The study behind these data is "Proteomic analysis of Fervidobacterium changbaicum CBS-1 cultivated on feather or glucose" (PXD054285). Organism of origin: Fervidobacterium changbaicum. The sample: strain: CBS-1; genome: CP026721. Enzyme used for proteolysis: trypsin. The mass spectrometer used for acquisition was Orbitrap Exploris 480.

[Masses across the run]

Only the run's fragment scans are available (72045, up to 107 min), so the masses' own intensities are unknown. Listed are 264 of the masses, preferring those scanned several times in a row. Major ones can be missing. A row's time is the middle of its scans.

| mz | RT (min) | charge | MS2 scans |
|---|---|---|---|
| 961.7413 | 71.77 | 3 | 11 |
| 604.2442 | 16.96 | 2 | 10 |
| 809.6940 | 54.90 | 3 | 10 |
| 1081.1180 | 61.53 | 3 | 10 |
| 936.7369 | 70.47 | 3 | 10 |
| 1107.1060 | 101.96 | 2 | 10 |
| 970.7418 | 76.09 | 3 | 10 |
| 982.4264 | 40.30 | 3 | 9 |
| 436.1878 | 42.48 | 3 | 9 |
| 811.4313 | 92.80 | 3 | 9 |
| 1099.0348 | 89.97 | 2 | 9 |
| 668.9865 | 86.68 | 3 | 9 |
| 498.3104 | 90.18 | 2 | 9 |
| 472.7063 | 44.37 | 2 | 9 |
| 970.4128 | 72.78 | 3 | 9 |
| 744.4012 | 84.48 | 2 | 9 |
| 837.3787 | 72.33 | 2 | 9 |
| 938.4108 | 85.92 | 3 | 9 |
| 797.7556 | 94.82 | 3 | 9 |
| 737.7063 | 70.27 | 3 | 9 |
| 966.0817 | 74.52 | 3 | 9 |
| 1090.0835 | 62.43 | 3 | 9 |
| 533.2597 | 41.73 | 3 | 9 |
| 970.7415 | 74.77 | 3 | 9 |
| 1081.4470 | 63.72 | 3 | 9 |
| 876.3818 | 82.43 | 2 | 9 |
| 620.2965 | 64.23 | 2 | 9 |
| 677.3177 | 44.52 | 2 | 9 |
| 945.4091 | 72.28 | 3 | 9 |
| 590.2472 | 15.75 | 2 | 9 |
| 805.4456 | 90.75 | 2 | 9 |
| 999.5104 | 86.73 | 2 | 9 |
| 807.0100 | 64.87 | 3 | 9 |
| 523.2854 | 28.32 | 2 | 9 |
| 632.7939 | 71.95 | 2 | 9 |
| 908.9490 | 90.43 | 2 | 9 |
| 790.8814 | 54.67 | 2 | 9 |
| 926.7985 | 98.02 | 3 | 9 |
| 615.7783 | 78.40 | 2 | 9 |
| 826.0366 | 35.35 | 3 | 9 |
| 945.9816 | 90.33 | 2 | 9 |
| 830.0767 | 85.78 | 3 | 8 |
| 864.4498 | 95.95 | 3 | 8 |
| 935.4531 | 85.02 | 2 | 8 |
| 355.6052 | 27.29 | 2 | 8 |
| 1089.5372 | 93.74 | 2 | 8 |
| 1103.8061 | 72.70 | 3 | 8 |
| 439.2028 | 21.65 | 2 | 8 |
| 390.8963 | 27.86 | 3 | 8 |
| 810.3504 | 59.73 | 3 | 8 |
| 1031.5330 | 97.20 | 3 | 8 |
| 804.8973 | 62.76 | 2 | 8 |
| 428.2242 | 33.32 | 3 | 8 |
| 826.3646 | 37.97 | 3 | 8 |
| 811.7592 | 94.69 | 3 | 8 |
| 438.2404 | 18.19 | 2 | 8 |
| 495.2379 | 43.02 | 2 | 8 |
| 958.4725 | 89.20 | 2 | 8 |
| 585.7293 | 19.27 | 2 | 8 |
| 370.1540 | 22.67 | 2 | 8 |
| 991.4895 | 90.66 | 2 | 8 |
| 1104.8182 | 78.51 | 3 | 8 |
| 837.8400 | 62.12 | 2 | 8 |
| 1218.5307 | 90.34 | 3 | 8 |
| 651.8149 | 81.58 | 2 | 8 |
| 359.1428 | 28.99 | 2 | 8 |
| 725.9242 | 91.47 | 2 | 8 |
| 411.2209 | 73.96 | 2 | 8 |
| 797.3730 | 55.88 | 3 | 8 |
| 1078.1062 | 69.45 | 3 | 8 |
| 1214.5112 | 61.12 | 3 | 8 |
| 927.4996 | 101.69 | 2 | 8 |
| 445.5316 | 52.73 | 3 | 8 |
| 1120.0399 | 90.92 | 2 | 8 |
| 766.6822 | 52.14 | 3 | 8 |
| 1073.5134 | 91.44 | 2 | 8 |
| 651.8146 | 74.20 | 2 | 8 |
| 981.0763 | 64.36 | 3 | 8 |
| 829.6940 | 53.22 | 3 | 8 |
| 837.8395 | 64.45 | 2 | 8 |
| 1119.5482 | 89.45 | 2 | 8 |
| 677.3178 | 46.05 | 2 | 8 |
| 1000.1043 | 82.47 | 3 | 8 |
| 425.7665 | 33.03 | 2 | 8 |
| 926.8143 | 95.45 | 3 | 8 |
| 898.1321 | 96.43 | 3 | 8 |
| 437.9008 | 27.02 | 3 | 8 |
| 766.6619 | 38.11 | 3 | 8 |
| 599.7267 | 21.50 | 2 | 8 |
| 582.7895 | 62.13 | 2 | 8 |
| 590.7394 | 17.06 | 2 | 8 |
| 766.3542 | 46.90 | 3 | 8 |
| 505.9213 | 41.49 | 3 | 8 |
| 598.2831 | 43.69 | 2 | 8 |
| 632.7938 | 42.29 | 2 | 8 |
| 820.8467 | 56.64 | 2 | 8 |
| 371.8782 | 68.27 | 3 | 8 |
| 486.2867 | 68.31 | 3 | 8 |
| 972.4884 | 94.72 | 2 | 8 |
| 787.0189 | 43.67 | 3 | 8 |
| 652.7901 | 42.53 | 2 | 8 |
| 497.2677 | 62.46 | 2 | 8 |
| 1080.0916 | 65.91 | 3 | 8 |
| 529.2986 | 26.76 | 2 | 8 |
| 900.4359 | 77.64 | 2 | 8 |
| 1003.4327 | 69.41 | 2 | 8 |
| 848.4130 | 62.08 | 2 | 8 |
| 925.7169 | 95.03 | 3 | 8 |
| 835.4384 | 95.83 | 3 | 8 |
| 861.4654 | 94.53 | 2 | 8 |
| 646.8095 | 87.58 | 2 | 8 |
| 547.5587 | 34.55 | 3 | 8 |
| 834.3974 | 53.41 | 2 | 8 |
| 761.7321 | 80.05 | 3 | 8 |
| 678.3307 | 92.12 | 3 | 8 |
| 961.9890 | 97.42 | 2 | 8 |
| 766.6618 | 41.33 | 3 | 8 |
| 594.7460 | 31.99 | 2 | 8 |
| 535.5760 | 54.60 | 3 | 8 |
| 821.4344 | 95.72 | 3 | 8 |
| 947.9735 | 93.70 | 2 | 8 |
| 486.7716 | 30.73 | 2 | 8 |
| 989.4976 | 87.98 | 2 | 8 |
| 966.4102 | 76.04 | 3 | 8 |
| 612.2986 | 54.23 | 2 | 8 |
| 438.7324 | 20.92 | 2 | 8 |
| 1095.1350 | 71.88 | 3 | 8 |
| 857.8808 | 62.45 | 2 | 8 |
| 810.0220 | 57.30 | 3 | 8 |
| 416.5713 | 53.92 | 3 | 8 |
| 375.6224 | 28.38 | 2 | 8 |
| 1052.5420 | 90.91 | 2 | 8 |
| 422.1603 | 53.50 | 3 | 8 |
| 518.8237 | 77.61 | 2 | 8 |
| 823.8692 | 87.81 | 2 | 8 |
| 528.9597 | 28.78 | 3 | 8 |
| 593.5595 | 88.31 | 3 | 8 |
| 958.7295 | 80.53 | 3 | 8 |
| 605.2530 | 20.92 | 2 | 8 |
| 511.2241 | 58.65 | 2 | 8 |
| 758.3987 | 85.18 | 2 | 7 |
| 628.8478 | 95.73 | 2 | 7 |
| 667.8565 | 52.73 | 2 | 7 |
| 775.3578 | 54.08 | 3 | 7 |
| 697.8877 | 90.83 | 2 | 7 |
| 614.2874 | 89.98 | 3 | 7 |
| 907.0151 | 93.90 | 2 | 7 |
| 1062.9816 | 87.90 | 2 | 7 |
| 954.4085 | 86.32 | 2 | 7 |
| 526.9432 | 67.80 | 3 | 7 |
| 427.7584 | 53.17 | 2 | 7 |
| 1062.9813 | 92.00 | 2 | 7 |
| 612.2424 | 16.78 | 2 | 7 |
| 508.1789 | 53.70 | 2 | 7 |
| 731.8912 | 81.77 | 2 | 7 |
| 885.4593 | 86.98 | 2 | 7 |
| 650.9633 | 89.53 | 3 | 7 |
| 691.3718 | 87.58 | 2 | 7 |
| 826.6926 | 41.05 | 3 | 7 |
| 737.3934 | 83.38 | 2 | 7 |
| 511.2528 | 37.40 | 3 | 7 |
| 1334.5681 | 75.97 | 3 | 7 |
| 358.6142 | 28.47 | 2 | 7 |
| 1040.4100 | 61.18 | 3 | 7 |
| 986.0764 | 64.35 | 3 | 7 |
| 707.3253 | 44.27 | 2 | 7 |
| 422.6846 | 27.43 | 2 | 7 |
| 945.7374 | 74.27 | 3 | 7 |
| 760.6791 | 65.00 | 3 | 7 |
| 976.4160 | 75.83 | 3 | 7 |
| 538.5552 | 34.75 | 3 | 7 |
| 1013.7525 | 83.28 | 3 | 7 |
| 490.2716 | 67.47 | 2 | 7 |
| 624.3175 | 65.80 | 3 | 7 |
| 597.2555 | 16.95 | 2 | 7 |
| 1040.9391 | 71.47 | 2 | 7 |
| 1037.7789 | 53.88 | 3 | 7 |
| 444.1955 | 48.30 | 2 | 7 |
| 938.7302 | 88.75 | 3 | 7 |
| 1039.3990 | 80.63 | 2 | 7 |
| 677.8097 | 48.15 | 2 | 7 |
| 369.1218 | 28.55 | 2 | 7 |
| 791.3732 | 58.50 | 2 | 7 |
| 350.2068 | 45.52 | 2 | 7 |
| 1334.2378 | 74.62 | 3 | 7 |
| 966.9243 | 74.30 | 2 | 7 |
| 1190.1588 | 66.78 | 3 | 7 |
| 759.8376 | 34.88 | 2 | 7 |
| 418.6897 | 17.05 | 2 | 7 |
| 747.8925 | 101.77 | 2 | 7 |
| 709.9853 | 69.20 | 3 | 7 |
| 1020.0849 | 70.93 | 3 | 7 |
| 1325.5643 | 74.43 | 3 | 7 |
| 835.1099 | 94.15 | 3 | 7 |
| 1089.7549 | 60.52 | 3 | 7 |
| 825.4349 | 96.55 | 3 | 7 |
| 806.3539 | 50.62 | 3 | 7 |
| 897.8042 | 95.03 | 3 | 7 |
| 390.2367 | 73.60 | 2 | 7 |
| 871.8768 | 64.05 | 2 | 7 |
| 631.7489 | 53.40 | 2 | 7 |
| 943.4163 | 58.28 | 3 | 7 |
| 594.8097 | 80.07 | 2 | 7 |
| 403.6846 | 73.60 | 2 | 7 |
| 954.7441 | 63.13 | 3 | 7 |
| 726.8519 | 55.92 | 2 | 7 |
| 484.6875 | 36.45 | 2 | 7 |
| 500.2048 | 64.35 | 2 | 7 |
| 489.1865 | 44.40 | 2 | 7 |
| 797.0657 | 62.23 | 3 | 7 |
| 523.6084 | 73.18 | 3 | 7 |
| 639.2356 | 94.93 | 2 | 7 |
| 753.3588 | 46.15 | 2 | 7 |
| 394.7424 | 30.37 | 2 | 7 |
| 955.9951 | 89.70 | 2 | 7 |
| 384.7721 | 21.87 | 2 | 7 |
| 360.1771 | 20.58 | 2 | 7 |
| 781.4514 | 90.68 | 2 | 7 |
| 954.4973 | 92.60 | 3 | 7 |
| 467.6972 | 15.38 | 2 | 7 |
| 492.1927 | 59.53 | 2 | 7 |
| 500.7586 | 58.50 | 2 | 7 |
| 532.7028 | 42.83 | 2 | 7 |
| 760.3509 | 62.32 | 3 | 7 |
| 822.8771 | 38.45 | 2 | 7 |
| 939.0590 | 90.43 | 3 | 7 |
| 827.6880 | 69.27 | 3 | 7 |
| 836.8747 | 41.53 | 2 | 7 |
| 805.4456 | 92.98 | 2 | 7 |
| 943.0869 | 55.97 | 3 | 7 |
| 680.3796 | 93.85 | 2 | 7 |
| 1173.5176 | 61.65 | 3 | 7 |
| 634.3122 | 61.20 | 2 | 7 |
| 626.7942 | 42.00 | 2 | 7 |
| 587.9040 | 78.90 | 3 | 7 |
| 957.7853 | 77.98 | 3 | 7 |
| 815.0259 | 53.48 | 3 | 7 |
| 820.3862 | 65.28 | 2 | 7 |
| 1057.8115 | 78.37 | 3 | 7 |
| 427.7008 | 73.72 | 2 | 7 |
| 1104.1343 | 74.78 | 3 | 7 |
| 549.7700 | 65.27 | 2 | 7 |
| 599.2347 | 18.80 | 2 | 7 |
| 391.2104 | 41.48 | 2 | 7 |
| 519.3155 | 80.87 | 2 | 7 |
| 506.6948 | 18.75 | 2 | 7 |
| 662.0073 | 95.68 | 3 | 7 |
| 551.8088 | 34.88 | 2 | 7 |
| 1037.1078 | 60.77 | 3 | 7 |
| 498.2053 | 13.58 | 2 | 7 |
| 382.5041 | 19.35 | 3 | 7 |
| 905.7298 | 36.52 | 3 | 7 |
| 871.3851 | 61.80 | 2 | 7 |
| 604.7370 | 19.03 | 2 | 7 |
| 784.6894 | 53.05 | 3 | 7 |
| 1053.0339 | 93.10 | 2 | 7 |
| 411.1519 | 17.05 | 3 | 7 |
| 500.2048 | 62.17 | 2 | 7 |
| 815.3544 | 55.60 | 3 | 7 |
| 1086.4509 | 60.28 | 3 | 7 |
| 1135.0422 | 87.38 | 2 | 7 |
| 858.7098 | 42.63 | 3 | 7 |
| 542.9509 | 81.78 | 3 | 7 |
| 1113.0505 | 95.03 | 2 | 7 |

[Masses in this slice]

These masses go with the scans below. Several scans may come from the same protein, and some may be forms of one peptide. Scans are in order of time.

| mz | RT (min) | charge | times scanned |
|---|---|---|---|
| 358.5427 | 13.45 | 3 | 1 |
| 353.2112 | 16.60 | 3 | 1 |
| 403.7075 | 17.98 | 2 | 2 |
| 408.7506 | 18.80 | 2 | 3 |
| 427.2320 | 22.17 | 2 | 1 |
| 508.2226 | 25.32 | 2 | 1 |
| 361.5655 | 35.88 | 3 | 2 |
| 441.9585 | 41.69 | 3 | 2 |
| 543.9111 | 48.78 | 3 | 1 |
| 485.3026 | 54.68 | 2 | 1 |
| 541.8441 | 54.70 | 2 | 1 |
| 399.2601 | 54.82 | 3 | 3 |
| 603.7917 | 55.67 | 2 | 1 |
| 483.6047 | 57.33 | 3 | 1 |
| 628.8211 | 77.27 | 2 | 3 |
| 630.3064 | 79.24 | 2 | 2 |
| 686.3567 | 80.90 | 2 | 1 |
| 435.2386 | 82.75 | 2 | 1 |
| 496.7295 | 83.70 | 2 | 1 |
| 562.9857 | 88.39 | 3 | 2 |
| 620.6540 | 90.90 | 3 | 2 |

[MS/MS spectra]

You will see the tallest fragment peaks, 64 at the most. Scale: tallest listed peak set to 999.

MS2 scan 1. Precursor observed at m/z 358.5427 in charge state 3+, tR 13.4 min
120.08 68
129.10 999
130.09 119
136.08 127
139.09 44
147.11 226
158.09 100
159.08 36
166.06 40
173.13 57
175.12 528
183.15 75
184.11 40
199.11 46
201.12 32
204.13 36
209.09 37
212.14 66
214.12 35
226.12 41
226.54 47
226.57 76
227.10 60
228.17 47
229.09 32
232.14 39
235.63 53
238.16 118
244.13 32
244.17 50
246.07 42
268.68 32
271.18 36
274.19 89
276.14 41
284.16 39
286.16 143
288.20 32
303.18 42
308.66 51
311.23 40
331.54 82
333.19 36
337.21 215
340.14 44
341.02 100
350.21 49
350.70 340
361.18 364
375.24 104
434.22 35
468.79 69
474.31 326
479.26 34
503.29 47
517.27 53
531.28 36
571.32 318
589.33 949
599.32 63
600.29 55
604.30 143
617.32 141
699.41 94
Matched peaks:
m/z 175.12: y1+ +R
m/z 361.18: y3+ +GE
m/z 571.32: y5+ +PL
m/z 286.16: y5++
m/z 699.41: y6+ +K
m/z 350.21: y6++
m/z 276.14: b2+ +M[Oxidation]K
m/z 158.09: y1-NH3+
m/z 212.14: b2-CH4SO+
m/z 337.21: parent-CH4SO+++
Assignment: M[Oxidation]KVKPLGER 0.99
Source protein: Co-chaperonin GroES (groES, A0ABX5QT47)

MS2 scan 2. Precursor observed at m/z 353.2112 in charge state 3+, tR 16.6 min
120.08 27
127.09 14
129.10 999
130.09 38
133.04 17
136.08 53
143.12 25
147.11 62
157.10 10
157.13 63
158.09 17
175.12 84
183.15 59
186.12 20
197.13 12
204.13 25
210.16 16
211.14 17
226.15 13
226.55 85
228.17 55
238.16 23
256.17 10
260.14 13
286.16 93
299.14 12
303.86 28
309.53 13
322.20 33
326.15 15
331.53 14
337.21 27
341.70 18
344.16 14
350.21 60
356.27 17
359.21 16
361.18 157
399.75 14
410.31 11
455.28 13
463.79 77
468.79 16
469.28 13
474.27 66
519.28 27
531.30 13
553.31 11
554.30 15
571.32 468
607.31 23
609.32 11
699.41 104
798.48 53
Compared with scan 1, this peptide measures about 15.99 Da lighter. The peaks in common include that scan's y1+, y3+, y5+, y5++, y6+ and y6++. Moved by the same mass: scan 1's b2+ to 260.14.
Matched peaks:
m/z 175.12: y1+ +R
m/z 361.18: y3+ +GE
m/z 474.27: y4+ +L
m/z 571.32: y5+ +P
m/z 286.16: y5++
m/z 699.41: y6+ +K
m/z 350.21: y6++
m/z 798.48: y7+ +V
m/z 399.75: y7++
m/z 463.79: y8++ +K
m/z 309.53: y8+++
m/z 260.14: b2+ +MK
m/z 359.21: b3+ +V
m/z 158.09: y1-NH3+
m/z 344.16: y3-NH3+
m/z 553.31: y5-H2O+
m/z 341.70: y6-NH3++
m/z 455.28: y8-NH3++
m/z 183.15: PL-CO internal
m/z 211.14: PL internal
m/z 226.15: KP internal
m/z 228.17: KV internal
m/z 356.27: KVK internal
Assignment: MKVKPLGER 0.99
Source protein: Co-chaperonin GroES (groES, A0ABX5QT47)

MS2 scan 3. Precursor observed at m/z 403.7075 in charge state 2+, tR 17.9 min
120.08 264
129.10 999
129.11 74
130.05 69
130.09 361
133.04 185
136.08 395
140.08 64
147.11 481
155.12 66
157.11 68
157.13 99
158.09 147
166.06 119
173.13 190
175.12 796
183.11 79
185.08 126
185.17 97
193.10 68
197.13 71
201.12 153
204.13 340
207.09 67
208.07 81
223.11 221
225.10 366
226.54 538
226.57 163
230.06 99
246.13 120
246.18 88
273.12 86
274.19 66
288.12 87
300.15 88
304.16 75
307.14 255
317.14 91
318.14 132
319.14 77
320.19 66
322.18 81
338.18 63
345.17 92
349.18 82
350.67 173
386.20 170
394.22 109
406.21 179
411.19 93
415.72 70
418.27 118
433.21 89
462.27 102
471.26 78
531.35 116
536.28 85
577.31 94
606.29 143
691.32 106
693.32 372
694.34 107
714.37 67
Matched peaks: nothing assigned
Assignment: none found

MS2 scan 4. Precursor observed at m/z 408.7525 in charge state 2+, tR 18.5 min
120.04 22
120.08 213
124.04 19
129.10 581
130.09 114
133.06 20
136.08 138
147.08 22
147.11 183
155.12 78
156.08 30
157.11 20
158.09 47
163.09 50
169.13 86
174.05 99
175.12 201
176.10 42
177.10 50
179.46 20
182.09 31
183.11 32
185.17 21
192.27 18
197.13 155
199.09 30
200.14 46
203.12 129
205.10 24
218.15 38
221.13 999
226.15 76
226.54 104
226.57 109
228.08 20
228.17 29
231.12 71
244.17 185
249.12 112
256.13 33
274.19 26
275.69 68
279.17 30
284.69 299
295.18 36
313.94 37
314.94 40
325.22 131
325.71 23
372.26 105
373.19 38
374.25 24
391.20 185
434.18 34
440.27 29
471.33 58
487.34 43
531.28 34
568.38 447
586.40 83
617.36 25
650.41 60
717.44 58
Matched peaks:
m/z 147.11: y1+ +K
m/z 244.17: y2+ +P
m/z 372.26: y3+ +K
m/z 471.33: y4+ +V
m/z 568.38: y5+ +P
m/z 284.69: y5++
m/z 249.12: b2+ +TF
m/z 129.10: y1-H2O+
m/z 130.09: y1-NH3+
m/z 226.15: y2-H2O+
m/z 231.12: b2-H2O+
m/z 221.13: a2+
m/z 169.13: PV-CO internal
m/z 197.13: PV internal
m/z 325.22: PVK internal
m/z 120.08: Imm-F
Assignment: TFPVKPK 0.80
Source protein: ABC-2 type transport system permease protein (CBS1_02030, A0ABX5QQG2), if the peptide is right
Probably mixed in: VMVIAKR, 2+, precursor 408.76. Ions: y1+ 175.12, y3+ 374.25, y4+ 487.34, y5+ 586.40, y6+ 717.44

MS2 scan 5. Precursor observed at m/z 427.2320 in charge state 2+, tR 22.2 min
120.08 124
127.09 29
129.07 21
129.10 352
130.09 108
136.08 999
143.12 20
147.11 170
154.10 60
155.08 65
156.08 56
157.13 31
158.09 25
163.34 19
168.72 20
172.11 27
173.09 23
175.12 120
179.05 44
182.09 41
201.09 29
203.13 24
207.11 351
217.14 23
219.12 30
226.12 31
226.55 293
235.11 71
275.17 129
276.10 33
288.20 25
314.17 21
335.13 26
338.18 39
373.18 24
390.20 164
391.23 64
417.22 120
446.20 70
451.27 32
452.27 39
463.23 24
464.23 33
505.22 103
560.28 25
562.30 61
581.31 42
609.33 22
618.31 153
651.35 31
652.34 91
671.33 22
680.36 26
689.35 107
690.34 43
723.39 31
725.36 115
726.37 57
Matched peaks:
m/z 147.11: y1+ +K
m/z 391.23: y3+ +PF
m/z 562.30: y5+ +GN
m/z 725.36: y6+ +Y
m/z 463.23: b4+
m/z 560.28: b5+ +P
m/z 129.10: y1-H2O+
m/z 130.09: y1-NH3+
m/z 446.20: b4-NH3+
m/z 335.13: YGN internal
m/z 120.08: Imm-F
m/z 136.08: Imm-Y
Assignment: KYGNPFK 0.95
Source protein: DUF3242 domain-containing protein (CBS1_06260, A0ABX5QUR7)

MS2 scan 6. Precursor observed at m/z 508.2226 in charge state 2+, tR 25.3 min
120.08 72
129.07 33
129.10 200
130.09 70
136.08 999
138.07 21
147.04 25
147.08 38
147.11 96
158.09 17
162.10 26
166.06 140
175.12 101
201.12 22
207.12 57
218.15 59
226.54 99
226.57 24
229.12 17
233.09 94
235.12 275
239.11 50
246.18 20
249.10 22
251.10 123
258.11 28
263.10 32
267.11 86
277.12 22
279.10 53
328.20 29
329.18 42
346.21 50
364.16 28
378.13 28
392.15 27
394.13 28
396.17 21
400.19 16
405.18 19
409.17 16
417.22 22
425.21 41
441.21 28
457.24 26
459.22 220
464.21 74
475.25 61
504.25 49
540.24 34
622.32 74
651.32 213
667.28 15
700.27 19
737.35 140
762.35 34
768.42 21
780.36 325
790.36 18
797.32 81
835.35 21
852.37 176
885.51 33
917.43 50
Matched peaks:
m/z 147.11: y1+ +K
m/z 218.15: y2+ +A
m/z 346.21: y3+ +Q
m/z 475.25: y4+ +E
m/z 622.32: y5+ +F
m/z 737.35: y6+ +D
m/z 852.37: y7+ +D
m/z 279.10: b2+ +YD
m/z 394.13: b3+ +D
m/z 129.10: y1-H2O+
m/z 130.09: y1-NH3+
m/z 201.12: y2-NH3+
m/z 328.20: y3-H2O+
m/z 329.18: y3-NH3+
m/z 457.24: y4-H2O+
m/z 835.35: y7-NH3+
m/z 251.10: a2+
m/z 258.11: EQ internal
m/z 263.10: DF internal
m/z 277.12: FE internal
m/z 378.13: DDF internal
m/z 392.15: DFE internal
m/z 405.18: FEQ internal
m/z 120.08: Imm-F
m/z 136.08: Imm-Y
Assignment: YDDFEQAK 0.99
Source protein: DUF3242 domain-containing protein (CBS1_06260, A0ABX5QUR7)

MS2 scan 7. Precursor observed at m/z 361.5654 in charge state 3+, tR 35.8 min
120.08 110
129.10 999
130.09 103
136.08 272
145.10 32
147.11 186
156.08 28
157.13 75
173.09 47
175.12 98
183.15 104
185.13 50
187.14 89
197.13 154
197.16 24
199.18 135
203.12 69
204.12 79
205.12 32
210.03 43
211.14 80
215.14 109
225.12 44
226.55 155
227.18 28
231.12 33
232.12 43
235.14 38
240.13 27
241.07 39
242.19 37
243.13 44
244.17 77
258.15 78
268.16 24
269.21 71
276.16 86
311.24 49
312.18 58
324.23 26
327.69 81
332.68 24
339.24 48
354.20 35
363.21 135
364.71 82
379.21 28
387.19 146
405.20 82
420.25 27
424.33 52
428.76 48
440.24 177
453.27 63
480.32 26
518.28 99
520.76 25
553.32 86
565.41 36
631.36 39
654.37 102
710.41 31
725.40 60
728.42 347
Matched peaks:
m/z 147.11: y1+ +K
m/z 276.16: y2+ +E
m/z 405.20: y3+ +E
m/z 518.28: y4+ +I
m/z 631.36: y5+ +I
m/z 728.42: y6+ +P
m/z 364.71: y6++
m/z 428.76: y7++ +K
m/z 227.18: b2+ +LI
m/z 565.41: b5+ +KPI
m/z 129.10: y1-H2O+
m/z 130.09: y1-NH3+
m/z 258.15: y2-H2O+
m/z 387.19: y3-H2O+
m/z 710.41: y6-H2O+
m/z 420.25: y7-NH3++
m/z 199.18: a2+
m/z 324.23: PII internal
m/z 339.24: IKP internal
m/z 453.27: PIIE internal
Assignment: LIKPIIEEK 0.99
Source protein: Co-chaperonin GroES (groES, A0ABX5QT47)

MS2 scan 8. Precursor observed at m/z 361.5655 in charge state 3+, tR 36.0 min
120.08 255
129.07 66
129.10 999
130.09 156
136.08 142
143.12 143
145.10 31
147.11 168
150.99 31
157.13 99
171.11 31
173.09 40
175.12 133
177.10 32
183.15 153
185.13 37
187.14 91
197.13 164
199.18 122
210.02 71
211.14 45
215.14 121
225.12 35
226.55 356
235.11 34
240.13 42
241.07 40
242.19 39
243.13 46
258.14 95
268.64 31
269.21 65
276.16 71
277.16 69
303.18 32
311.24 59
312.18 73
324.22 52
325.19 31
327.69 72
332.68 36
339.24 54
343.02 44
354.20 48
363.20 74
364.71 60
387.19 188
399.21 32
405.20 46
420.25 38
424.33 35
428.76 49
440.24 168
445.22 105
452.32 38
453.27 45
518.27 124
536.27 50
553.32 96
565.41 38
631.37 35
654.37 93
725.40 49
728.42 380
The same precursor as scan 7 and at about the same time. Recurring here: scan 7's y1+, y2+, y3+, y4+, y5+, y6+, y6++ and y7++.
Matched peaks:
m/z 147.11: y1+ +K
m/z 276.16: y2+ +E
m/z 405.20: y3+ +E
m/z 518.27: y4+ +I
m/z 631.37: y5+ +I
m/z 728.42: y6+ +P
m/z 364.71: y6++
m/z 428.76: y7++ +K
m/z 452.32: b4+
m/z 565.41: b5+ +I
m/z 129.10: y1-H2O+
m/z 130.09: y1-NH3+
m/z 258.14: y2-H2O+
m/z 387.19: y3-H2O+
m/z 420.25: y7-NH3++
m/z 199.18: a2+
m/z 339.24: IKP internal
m/z 453.27: PIIE internal
Assignment: LIKPIIEEK 0.99
Source protein: Co-chaperonin GroES (groES, A0ABX5QT47)

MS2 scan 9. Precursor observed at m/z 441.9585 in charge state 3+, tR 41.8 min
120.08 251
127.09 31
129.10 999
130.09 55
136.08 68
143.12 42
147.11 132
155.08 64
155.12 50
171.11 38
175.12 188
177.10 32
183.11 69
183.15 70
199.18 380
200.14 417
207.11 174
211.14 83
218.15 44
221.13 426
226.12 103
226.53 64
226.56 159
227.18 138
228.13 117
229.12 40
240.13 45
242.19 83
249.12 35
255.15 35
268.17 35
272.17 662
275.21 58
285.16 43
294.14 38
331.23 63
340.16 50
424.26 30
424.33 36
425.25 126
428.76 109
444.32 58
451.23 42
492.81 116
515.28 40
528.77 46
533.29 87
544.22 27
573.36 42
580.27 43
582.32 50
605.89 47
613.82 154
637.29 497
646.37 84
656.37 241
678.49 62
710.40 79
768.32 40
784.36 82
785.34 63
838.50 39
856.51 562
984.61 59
Against scan 7, this peptide measures about 241.18 Da heavier. Shared peaks include that scan's b2+ and y1+. Moved by the same mass: that scan's y3+ to 646.37 (y5+ here).
Matched peaks:
m/z 147.11: y1+ +K
m/z 275.21: y2+ +K
m/z 533.29: y4+ +EE
m/z 646.37: y5+ +I
m/z 856.51: y7+ +PI
m/z 428.76: y7++
m/z 984.61: y8+ +K
m/z 492.81: y8++
m/z 605.89: y10++ +LI
m/z 227.18: b2+ +LL
m/z 678.49: b6+
m/z 129.10: y1-H2O+
m/z 130.09: y1-NH3+
m/z 515.28: y4-H2O+
m/z 838.50: y7-H2O+
m/z 331.23: b6-NH3++
m/z 199.18: a2+
m/z 582.32: PIIEE internal
Assignment: LLIKPIIEEKK 0.99
Source protein: Co-chaperonin GroES (groES, A0ABX5QT47)

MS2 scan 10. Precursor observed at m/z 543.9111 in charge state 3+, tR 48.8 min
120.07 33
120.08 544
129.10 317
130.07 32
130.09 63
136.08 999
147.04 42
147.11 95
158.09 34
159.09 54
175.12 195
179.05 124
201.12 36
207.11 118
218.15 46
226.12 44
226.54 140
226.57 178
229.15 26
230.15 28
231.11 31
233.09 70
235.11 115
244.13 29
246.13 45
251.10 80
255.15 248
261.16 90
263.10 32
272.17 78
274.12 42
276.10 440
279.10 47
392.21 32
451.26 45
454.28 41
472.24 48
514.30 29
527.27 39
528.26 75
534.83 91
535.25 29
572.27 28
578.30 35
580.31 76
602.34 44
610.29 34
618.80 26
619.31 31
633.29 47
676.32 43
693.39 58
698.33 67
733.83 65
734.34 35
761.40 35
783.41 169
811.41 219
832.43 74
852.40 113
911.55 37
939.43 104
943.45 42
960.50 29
Relative to scan 6, this peptide measures about 614.28 Da heavier. Recurring here: scan 6's b2+ and y1+. Shifted by that mass: scan 6's y2+ to 832.43 (y7+ here), y3+ to 960.50 (y8+ here).
Matched peaks:
m/z 147.11: y1+ +K
m/z 261.16: y2+ +N
m/z 633.29: y5+ +DAW
m/z 761.40: y6+ +K
m/z 832.43: y7+ +A
m/z 960.50: y8+ +Q
m/z 618.80: y10++ +FE
m/z 676.32: y11++ +D
m/z 733.83: y12++ +D
m/z 279.10: b2+ +YD
m/z 129.10: y1-H2O+
m/z 130.09: y1-NH3+
m/z 244.13: y2-NH3+
m/z 943.45: y8-NH3+
m/z 472.24: y8-NH3++
m/z 610.29: y10-NH3++
m/z 251.10: a2+
m/z 120.08: Imm-F
m/z 136.08: Imm-Y
m/z 159.09: Imm-W
Assignment: YDDFEQAKDAWNK 0.99
Source protein: DUF3242 domain-containing protein (CBS1_06260, A0ABX5QUR7)

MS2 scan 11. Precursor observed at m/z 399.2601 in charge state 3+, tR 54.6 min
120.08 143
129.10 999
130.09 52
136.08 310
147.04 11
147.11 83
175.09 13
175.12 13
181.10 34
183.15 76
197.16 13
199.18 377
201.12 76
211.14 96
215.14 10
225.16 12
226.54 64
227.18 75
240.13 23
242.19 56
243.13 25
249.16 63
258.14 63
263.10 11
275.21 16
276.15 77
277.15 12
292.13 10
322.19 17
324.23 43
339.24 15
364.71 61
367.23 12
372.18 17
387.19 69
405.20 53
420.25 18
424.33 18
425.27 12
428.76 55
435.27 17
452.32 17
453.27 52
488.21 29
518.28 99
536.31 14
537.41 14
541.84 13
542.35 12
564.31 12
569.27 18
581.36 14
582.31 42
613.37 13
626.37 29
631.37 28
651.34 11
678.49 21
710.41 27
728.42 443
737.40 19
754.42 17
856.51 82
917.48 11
Against scan 8, the neutral mass is about 113.08 Da heavier. Shared peaks include scan 8's y1+, y2+, y3+, y4+, y5+, y6+, y6++ and y7++. Moved by the same mass: that scan's b5+ to 678.49 (b6+ here).
Matched peaks:
m/z 147.11: y1+ +K
m/z 276.15: y2+ +E
m/z 405.20: y3+ +E
m/z 518.28: y4+ +I
m/z 631.37: y5+ +I
m/z 728.42: y6+ +P
m/z 364.71: y6++
m/z 856.51: y7+ +K
m/z 428.76: y7++
m/z 227.18: b2+ +LL
m/z 678.49: b6+
m/z 129.10: y1-H2O+
m/z 130.09: y1-NH3+
m/z 258.14: y2-H2O+
m/z 387.19: y3-H2O+
m/z 710.41: y6-H2O+
m/z 420.25: y7-NH3++
m/z 199.18: a2+
m/z 324.23: PII internal
m/z 339.24: IKP internal
m/z 372.18: IEE internal
m/z 452.32: LIKP internal
m/z 453.27: PIIE internal
Assignment: LLIKPIIEEK 0.99
Source protein: Co-chaperonin GroES (groES, A0ABX5QT47)

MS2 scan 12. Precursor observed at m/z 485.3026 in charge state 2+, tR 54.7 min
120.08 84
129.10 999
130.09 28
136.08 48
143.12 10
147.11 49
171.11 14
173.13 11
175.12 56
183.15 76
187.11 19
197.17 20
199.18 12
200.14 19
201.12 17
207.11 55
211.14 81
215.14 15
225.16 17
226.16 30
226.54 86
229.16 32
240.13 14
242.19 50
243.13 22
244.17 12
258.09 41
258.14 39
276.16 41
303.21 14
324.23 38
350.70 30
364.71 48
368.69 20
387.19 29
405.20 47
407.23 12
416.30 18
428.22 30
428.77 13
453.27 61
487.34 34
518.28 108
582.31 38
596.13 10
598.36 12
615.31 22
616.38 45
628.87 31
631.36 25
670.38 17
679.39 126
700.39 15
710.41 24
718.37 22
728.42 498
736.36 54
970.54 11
Compared with scan 7, this peptide measures about 113.08 Da lighter. The peaks in common include scan 7's y1+, y2+, y3+, y4+, y5+, y6+ and y6++.
Matched peaks:
m/z 147.11: y1+ +K
m/z 276.16: y2+ +E
m/z 405.20: y3+ +E
m/z 518.28: y4+ +I
m/z 631.36: y5+ +I
m/z 728.42: y6+ +P
m/z 364.71: y6++
m/z 242.19: b2+ +IK
m/z 129.10: y1-H2O+
m/z 130.09: y1-NH3+
m/z 258.14: y2-H2O+
m/z 387.19: y3-H2O+
m/z 710.41: y6-H2O+
m/z 225.16: b2-NH3+
m/z 324.23: PII internal
m/z 453.27: PIIE internal
m/z 582.31: PIIEE internal
Assignment: IKPIIEEK 0.90 or LKPEILEK 0.05
More than one sequence is compatible with the scan.
Source protein: Co-chaperonin GroES (groES, A0ABX5QT47)

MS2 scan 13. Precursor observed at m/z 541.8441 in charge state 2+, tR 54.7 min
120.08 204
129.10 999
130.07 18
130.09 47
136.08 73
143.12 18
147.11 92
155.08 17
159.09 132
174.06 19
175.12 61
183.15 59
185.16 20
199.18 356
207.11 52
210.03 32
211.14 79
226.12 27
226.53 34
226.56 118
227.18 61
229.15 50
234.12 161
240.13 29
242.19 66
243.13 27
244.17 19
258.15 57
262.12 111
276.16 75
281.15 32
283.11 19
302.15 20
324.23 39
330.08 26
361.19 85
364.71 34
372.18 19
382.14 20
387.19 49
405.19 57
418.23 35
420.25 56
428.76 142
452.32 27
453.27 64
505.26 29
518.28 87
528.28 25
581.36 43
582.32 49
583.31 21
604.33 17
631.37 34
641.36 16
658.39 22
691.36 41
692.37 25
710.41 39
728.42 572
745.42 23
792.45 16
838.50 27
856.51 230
Same neutral mass as scan 7, at another charge, but 19 min later. The peaks in common include that scan's y1+, y2+, y3+, y4+, y5+, y6+, y6++ and y7++.
Matched peaks:
m/z 147.11: y1+ +K
m/z 276.16: y2+ +E
m/z 405.19: y3+ +E
m/z 518.28: y4+ +I
m/z 631.37: y5+ +I
m/z 728.42: y6+ +P
m/z 364.71: y6++
m/z 856.51: y7+ +K
m/z 428.76: y7++
m/z 227.18: b2+ +LI
m/z 452.32: b4+ +KP
m/z 129.10: y1-H2O+
m/z 130.09: y1-NH3+
m/z 258.15: y2-H2O+
m/z 387.19: y3-H2O+
m/z 710.41: y6-H2O+
m/z 838.50: y7-H2O+
m/z 420.25: y7-NH3++
m/z 199.18: a2+
m/z 324.23: PII internal
m/z 372.18: IEE internal
m/z 453.27: PIIE internal
Assignment: LIKPIIEEK 0.99
Source protein: Co-chaperonin GroES (groES, A0ABX5QT47)

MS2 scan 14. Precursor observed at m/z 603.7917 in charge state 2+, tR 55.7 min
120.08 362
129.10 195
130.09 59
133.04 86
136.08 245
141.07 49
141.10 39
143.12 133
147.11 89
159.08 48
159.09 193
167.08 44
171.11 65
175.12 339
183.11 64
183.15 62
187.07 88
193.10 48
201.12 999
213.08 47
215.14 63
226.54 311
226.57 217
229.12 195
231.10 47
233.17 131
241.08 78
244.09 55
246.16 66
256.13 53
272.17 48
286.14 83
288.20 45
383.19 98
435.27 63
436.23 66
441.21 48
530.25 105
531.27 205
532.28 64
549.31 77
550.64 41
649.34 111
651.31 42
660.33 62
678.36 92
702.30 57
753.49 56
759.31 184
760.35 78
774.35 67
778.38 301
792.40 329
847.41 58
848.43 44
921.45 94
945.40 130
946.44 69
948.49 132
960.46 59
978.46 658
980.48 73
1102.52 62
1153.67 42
Matched peaks:
m/z 175.12: y1+ +R
m/z 288.20: y2+ +I
m/z 435.27: y3+ +F
m/z 549.31: y4+ +N
m/z 678.36: y5+ +E
m/z 792.40: y6+ +N
m/z 921.45: y7+ +E
m/z 978.46: y8+ +G
m/z 229.12: b2+ +DL
m/z 286.14: b3+ +G
m/z 960.46: y8-H2O+
m/z 201.12: a2+
m/z 143.12: LG-CO internal
m/z 159.08: GE-CO internal
m/z 171.11: LG internal
m/z 187.07: GE internal
m/z 244.09: EN internal
m/z 120.08: Imm-F
Assignment: DLGENENFIR 0.99
Source protein: ABC-2 type transport system permease protein (CBS1_02030, A0ABX5QQG2)

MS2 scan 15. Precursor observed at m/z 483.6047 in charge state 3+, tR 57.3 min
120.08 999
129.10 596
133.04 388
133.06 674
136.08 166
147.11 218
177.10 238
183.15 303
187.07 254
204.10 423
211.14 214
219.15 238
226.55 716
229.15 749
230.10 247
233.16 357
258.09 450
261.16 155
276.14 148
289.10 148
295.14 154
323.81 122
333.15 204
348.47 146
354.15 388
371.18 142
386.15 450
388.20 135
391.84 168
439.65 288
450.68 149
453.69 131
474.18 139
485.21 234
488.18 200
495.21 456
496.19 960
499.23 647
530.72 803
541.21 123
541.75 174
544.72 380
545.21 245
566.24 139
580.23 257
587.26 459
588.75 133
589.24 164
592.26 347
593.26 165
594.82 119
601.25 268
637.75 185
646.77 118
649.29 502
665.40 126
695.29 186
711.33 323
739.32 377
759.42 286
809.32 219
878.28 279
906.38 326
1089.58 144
Matched peaks:
m/z 147.11: y1+ +K
m/z 759.42: y6+
m/z 1089.58: y9+ +DSK
m/z 594.82: y10++ +V
m/z 261.16: b2+ +IF
m/z 129.10: y1-H2O+
m/z 233.16: a2+
m/z 120.08: Imm-F
Assignment: IFVDSKLEQLEK 0.90
Source protein: Uncharacterized protein (CBS1_07300, A0ABX5QT60)

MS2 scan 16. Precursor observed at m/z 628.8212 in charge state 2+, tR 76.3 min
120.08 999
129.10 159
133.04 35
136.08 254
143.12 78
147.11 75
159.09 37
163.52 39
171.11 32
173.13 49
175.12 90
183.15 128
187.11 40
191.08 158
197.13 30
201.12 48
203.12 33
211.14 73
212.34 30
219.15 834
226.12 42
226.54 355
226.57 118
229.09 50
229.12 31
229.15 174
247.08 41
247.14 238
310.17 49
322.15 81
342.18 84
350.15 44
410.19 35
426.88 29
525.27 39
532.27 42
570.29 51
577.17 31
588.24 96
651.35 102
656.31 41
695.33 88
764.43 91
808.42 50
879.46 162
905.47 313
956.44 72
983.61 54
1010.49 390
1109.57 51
Matched peaks:
m/z 147.11: y1+ +K
m/z 310.17: y2+ +Y
m/z 651.35: y5+ +NNI
m/z 764.43: y6+ +I
m/z 879.46: y7+ +D
m/z 1010.49: y8+ +M
m/z 1109.57: y9+ +V
m/z 247.14: b2+ +FV
m/z 129.10: y1-H2O+
m/z 219.15: a2+
m/z 229.09: NN internal
m/z 247.08: MD internal
m/z 342.18: INN internal
m/z 120.08: Imm-F
m/z 136.08: Imm-Y
Assignment: FVMDINNIYK 0.99
Source protein: DUF3242 domain-containing protein (CBS1_06260, A0ABX5QUR7)

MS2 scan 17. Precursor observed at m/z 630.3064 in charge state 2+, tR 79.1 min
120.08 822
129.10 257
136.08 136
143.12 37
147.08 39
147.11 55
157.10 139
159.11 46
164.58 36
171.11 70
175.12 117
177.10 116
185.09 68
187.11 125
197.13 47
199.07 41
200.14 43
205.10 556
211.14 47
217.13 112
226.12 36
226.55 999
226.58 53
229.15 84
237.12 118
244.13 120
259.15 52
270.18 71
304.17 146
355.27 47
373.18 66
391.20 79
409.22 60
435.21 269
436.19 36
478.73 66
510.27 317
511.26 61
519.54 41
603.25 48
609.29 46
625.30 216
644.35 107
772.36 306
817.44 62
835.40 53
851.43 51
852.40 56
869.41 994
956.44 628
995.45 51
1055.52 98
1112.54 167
Matched peaks:
m/z 175.12: y1+ +R
m/z 409.22: y3+ +SF
m/z 510.27: y4+ +T
m/z 625.30: y5+ +D
m/z 772.36: y6+ +F
m/z 869.41: y7+ +P
m/z 435.21: y7++
m/z 956.44: y8+ +S
m/z 478.73: y8++
m/z 1055.52: y9+ +V
m/z 1112.54: y10+ +G
m/z 205.10: b2+ +FG
m/z 304.17: b3+ +V
m/z 391.20: b4+ +S
m/z 373.18: b4-H2O+
m/z 177.10: a2+
m/z 129.10: GV-CO internal
m/z 157.10: GV internal
m/z 159.11: VS-CO internal
m/z 185.09: SP internal
m/z 187.11: VS internal
m/z 226.12: GVS-H2O internal
m/z 244.13: GVS internal
m/z 120.08: Imm-F
Assignment: FGVSPFDTSFR 0.99
Source protein: Uncharacterized protein (CBS1_04445, A0ABX5QRH1)

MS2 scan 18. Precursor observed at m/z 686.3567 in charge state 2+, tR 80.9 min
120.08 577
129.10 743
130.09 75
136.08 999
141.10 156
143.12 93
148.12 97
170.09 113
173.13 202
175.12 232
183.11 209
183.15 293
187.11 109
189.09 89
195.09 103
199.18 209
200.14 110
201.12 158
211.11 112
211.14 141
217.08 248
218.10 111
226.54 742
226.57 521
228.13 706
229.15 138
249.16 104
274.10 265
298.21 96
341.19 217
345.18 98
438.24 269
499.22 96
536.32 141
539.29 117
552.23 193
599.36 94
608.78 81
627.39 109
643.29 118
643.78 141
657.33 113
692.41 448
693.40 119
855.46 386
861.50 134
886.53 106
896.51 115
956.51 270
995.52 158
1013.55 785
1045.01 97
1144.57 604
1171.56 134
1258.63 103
Matched peaks:
m/z 175.12: y1+ +R
m/z 536.32: y4+ +FTI
m/z 692.41: y6+ +GV
m/z 855.46: y7+ +Y
m/z 956.51: y8+ +T
m/z 1013.55: y9+ +G
m/z 1144.57: y10+ +M
m/z 1258.63: y11+ +N
m/z 228.13: b2+ +IN
m/z 995.52: y9-H2O+
m/z 211.11: b2-NH3+
m/z 499.22: b5-H2O+
m/z 200.14: a2+
m/z 120.08: Imm-F
m/z 136.08: Imm-Y
Assignment: INMGTYGVFTIR 0.99
Source protein: DUF3242 domain-containing protein (CBS1_06260, A0ABX5QUR7)

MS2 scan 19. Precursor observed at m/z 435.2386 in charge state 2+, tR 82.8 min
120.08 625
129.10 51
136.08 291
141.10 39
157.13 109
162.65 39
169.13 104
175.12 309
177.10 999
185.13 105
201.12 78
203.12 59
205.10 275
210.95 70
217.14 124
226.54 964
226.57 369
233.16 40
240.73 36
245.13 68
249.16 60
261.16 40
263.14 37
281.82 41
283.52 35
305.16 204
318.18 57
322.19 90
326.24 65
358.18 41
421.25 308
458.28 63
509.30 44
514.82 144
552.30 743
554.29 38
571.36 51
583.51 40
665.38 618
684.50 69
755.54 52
Matched peaks:
m/z 175.12: y1+ +R
m/z 322.19: y2+ +F
m/z 421.25: y3+ +V
m/z 552.30: y4+ +M
m/z 665.38: y5+ +L
m/z 205.10: b2+ +GF
m/z 318.18: b3+ +L
m/z 305.16: y2-NH3+
m/z 177.10: a2+
m/z 217.14: LM-CO internal
m/z 233.16: FL-CO internal
m/z 245.13: LM internal
m/z 261.16: FL internal
m/z 120.08: Imm-F
Assignment: GFLMVFR 0.98
Source protein: DUF3242 domain-containing protein (CBS1_06260, A0ABX5QUR7)

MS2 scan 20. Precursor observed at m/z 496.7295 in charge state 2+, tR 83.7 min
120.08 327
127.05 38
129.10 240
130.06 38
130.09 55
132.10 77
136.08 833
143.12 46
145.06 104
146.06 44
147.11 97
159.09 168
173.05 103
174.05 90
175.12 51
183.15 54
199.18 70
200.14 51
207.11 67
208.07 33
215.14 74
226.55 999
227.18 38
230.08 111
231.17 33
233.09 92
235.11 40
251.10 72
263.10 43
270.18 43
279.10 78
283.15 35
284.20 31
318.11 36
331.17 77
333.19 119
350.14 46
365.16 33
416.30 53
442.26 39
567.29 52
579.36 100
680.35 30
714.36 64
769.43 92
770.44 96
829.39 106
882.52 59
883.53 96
Matched peaks:
m/z 147.11: y1+ +K
m/z 333.19: y2+ +W
m/z 567.29: y4+ +SF
m/z 714.36: y5+ +F
m/z 829.39: y6+ +D
m/z 279.10: b2+ +YD
m/z 129.10: y1-H2O+
m/z 130.09: y1-NH3+
m/z 251.10: a2+
m/z 120.08: Imm-F
m/z 136.08: Imm-Y
m/z 159.09: Imm-W
Assignment: YDFSFWK 0.98
Source protein: Uncharacterized protein (CBS1_04445, A0ABX5QRH1)

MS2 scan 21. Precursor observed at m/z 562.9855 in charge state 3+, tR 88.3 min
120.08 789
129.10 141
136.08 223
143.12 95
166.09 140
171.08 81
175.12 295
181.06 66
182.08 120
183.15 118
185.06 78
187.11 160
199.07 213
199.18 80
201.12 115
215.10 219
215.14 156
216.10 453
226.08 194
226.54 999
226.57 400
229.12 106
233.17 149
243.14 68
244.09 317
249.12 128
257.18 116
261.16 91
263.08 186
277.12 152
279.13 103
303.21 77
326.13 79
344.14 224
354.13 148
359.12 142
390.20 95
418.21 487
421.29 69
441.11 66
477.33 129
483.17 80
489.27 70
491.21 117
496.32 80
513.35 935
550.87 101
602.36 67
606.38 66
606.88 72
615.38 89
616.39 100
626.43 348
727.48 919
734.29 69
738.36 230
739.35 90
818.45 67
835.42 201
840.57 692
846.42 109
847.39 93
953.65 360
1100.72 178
Matched peaks:
m/z 175.12: y1+ +R
m/z 303.21: y2+ +K
m/z 513.35: y4+ +PI
m/z 257.18: y4++
m/z 626.43: y5+ +L
m/z 727.48: y6+ +T
m/z 840.57: y7+ +L
m/z 953.65: y8+ +L
m/z 477.33: y8++
m/z 1100.72: y9+ +F
m/z 550.87: y9++
m/z 615.38: y10++ +E
m/z 244.09: b2+ +NE
m/z 359.12: b3+ +D
m/z 734.29: b6+ +VEF
m/z 847.39: b7+ +L
m/z 606.38: y10-H2O++
m/z 606.88: y10-NH3++
m/z 226.08: b2-H2O+
m/z 216.10: a2+
m/z 187.11: DV-CO internal
m/z 201.12: VE-CO internal
m/z 215.10: DV internal
m/z 215.14: LT internal
m/z 229.12: VE internal
m/z 233.17: FL-CO internal
m/z 249.12: EF-CO internal
m/z 261.16: FL internal
m/z 277.12: EF internal
m/z 326.13: EDV-H2O internal
m/z 344.14: EDV internal
m/z 390.20: EFL internal
m/z 489.27: VEFL internal
m/z 491.21: DVEF internal
m/z 120.08: Imm-F
Assignment: NEDVEFLLTLPIKR 0.99
Source protein: ABC-2 type transport system permease protein (CBS1_02030, A0ABX5QQG2)

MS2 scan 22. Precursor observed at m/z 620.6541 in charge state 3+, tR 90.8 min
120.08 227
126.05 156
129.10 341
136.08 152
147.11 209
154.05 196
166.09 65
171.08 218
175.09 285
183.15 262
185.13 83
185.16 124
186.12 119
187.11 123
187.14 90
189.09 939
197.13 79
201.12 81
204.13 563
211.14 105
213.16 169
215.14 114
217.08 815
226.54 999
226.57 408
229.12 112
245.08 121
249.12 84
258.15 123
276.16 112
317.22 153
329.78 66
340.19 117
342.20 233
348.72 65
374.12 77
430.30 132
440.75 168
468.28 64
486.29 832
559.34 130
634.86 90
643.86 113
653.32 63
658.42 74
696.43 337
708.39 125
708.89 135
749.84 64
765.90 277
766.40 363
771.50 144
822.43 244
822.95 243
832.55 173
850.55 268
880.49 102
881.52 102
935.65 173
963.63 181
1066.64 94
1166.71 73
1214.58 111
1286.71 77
Matched peaks:
m/z 147.11: y1+ +K
m/z 204.13: y2+ +G
m/z 317.22: y3+ +I
m/z 430.30: y4+ +L
m/z 559.34: y5+ +E
m/z 658.42: y6+ +V
m/z 771.50: y7+ +L
m/z 1286.71: y11+
m/z 643.86: y11++
m/z 708.39: y12++ +E
m/z 765.90: y13++ +D
m/z 217.08: b2+ +SE
m/z 129.10: y1-H2O+
m/z 186.12: y2-H2O+
m/z 187.11: y2-NH3+
m/z 634.86: y11-H2O++
m/z 189.09: a2+
m/z 342.20: LVE internal
m/z 374.12: DEE internal
m/z 708.89: y12++ iso1
m/z 766.40: y13++ iso1
Assignment: SEIDEEEEKLVELIGK 0.99
Source protein: Uncharacterized protein (CBS1_07300, A0ABX5QT60)

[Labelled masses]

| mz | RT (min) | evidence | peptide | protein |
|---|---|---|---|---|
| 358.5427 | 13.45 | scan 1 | M[Oxidation]KVKPLGER | groES |
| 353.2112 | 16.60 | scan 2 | MKVKPLGER | groES |
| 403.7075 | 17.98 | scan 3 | no label | - |
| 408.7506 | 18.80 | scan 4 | TFPVKPK (uncertain) | ABC-2 type transport system permease protein (A0ABX5QQG2), if the peptide is right |
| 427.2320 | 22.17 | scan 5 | KYGNPFK | DUF3242 domain-containing protein (A0ABX5QUR7) |
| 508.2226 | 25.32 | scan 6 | YDDFEQAK | DUF3242 domain-containing protein (A0ABX5QUR7) |
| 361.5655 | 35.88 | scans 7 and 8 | LIKPIIEEK | groES |
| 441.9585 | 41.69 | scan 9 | LLIKPIIEEKK | groES |
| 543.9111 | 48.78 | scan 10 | YDDFEQAKDAWNK | DUF3242 domain-containing protein (A0ABX5QUR7) |
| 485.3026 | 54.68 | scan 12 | IKPIIEEK | groES |
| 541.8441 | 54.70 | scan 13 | LIKPIIEEK | groES |
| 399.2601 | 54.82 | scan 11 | LLIKPIIEEK | groES |
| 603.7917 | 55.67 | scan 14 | DLGENENFIR | ABC-2 type transport system permease protein (A0ABX5QQG2) |
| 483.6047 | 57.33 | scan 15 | IFVDSKLEQLEK | Uncharacterized protein (A0ABX5QT60) |
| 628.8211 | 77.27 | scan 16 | FVMDINNIYK | DUF3242 domain-containing protein (A0ABX5QUR7) |
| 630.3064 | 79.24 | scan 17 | FGVSPFDTSFR | Uncharacterized protein (A0ABX5QRH1) |
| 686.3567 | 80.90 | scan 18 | INMGTYGVFTIR | DUF3242 domain-containing protein (A0ABX5QUR7) |
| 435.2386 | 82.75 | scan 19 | GFLMVFR | DUF3242 domain-containing protein (A0ABX5QUR7) |
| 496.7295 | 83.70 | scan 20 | YDFSFWK | Uncharacterized protein (A0ABX5QRH1) |
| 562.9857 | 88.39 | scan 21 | NEDVEFLLTLPIKR | ABC-2 type transport system permease protein (A0ABX5QQG2) |
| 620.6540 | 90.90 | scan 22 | SEIDEEEEKLVELIGK | Uncharacterized protein (A0ABX5QT60) |

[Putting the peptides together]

- Scans 1, 2, 7, 8, 9, 11, 12 and 13: 5 peptides of Co-chaperonin GroES (groES, A0ABX5QT47). These scans cover residues 1-20 of its 89 residues.
- Scans 5, 6, 10, 16, 18 and 19: 6 peptides of DUF3242 domain-containing protein (CBS1_06260, A0ABX5QUR7). These scans cover residues 71-90, 94-100, 106-117 and 143-152 of its 156 residues.
- Scans 14 and 21: 2 peptides of ABC-2 type transport system permease protein (CBS1_02030, A0ABX5QQG2). These scans cover residues 105-118 and 217-226 of its 513 residues. Scan 4 may belong here too.
- Scans 15 and 22: 2 peptides of Uncharacterized protein (CBS1_07300, A0ABX5QT60). These scans cover residues 35-50 and 53-64 of its 225 residues.
- Scans 17 and 20: 2 peptides of Uncharacterized protein (CBS1_04445, A0ABX5QRH1). These scans cover residues 33-43 and 48-54 of its 265 residues.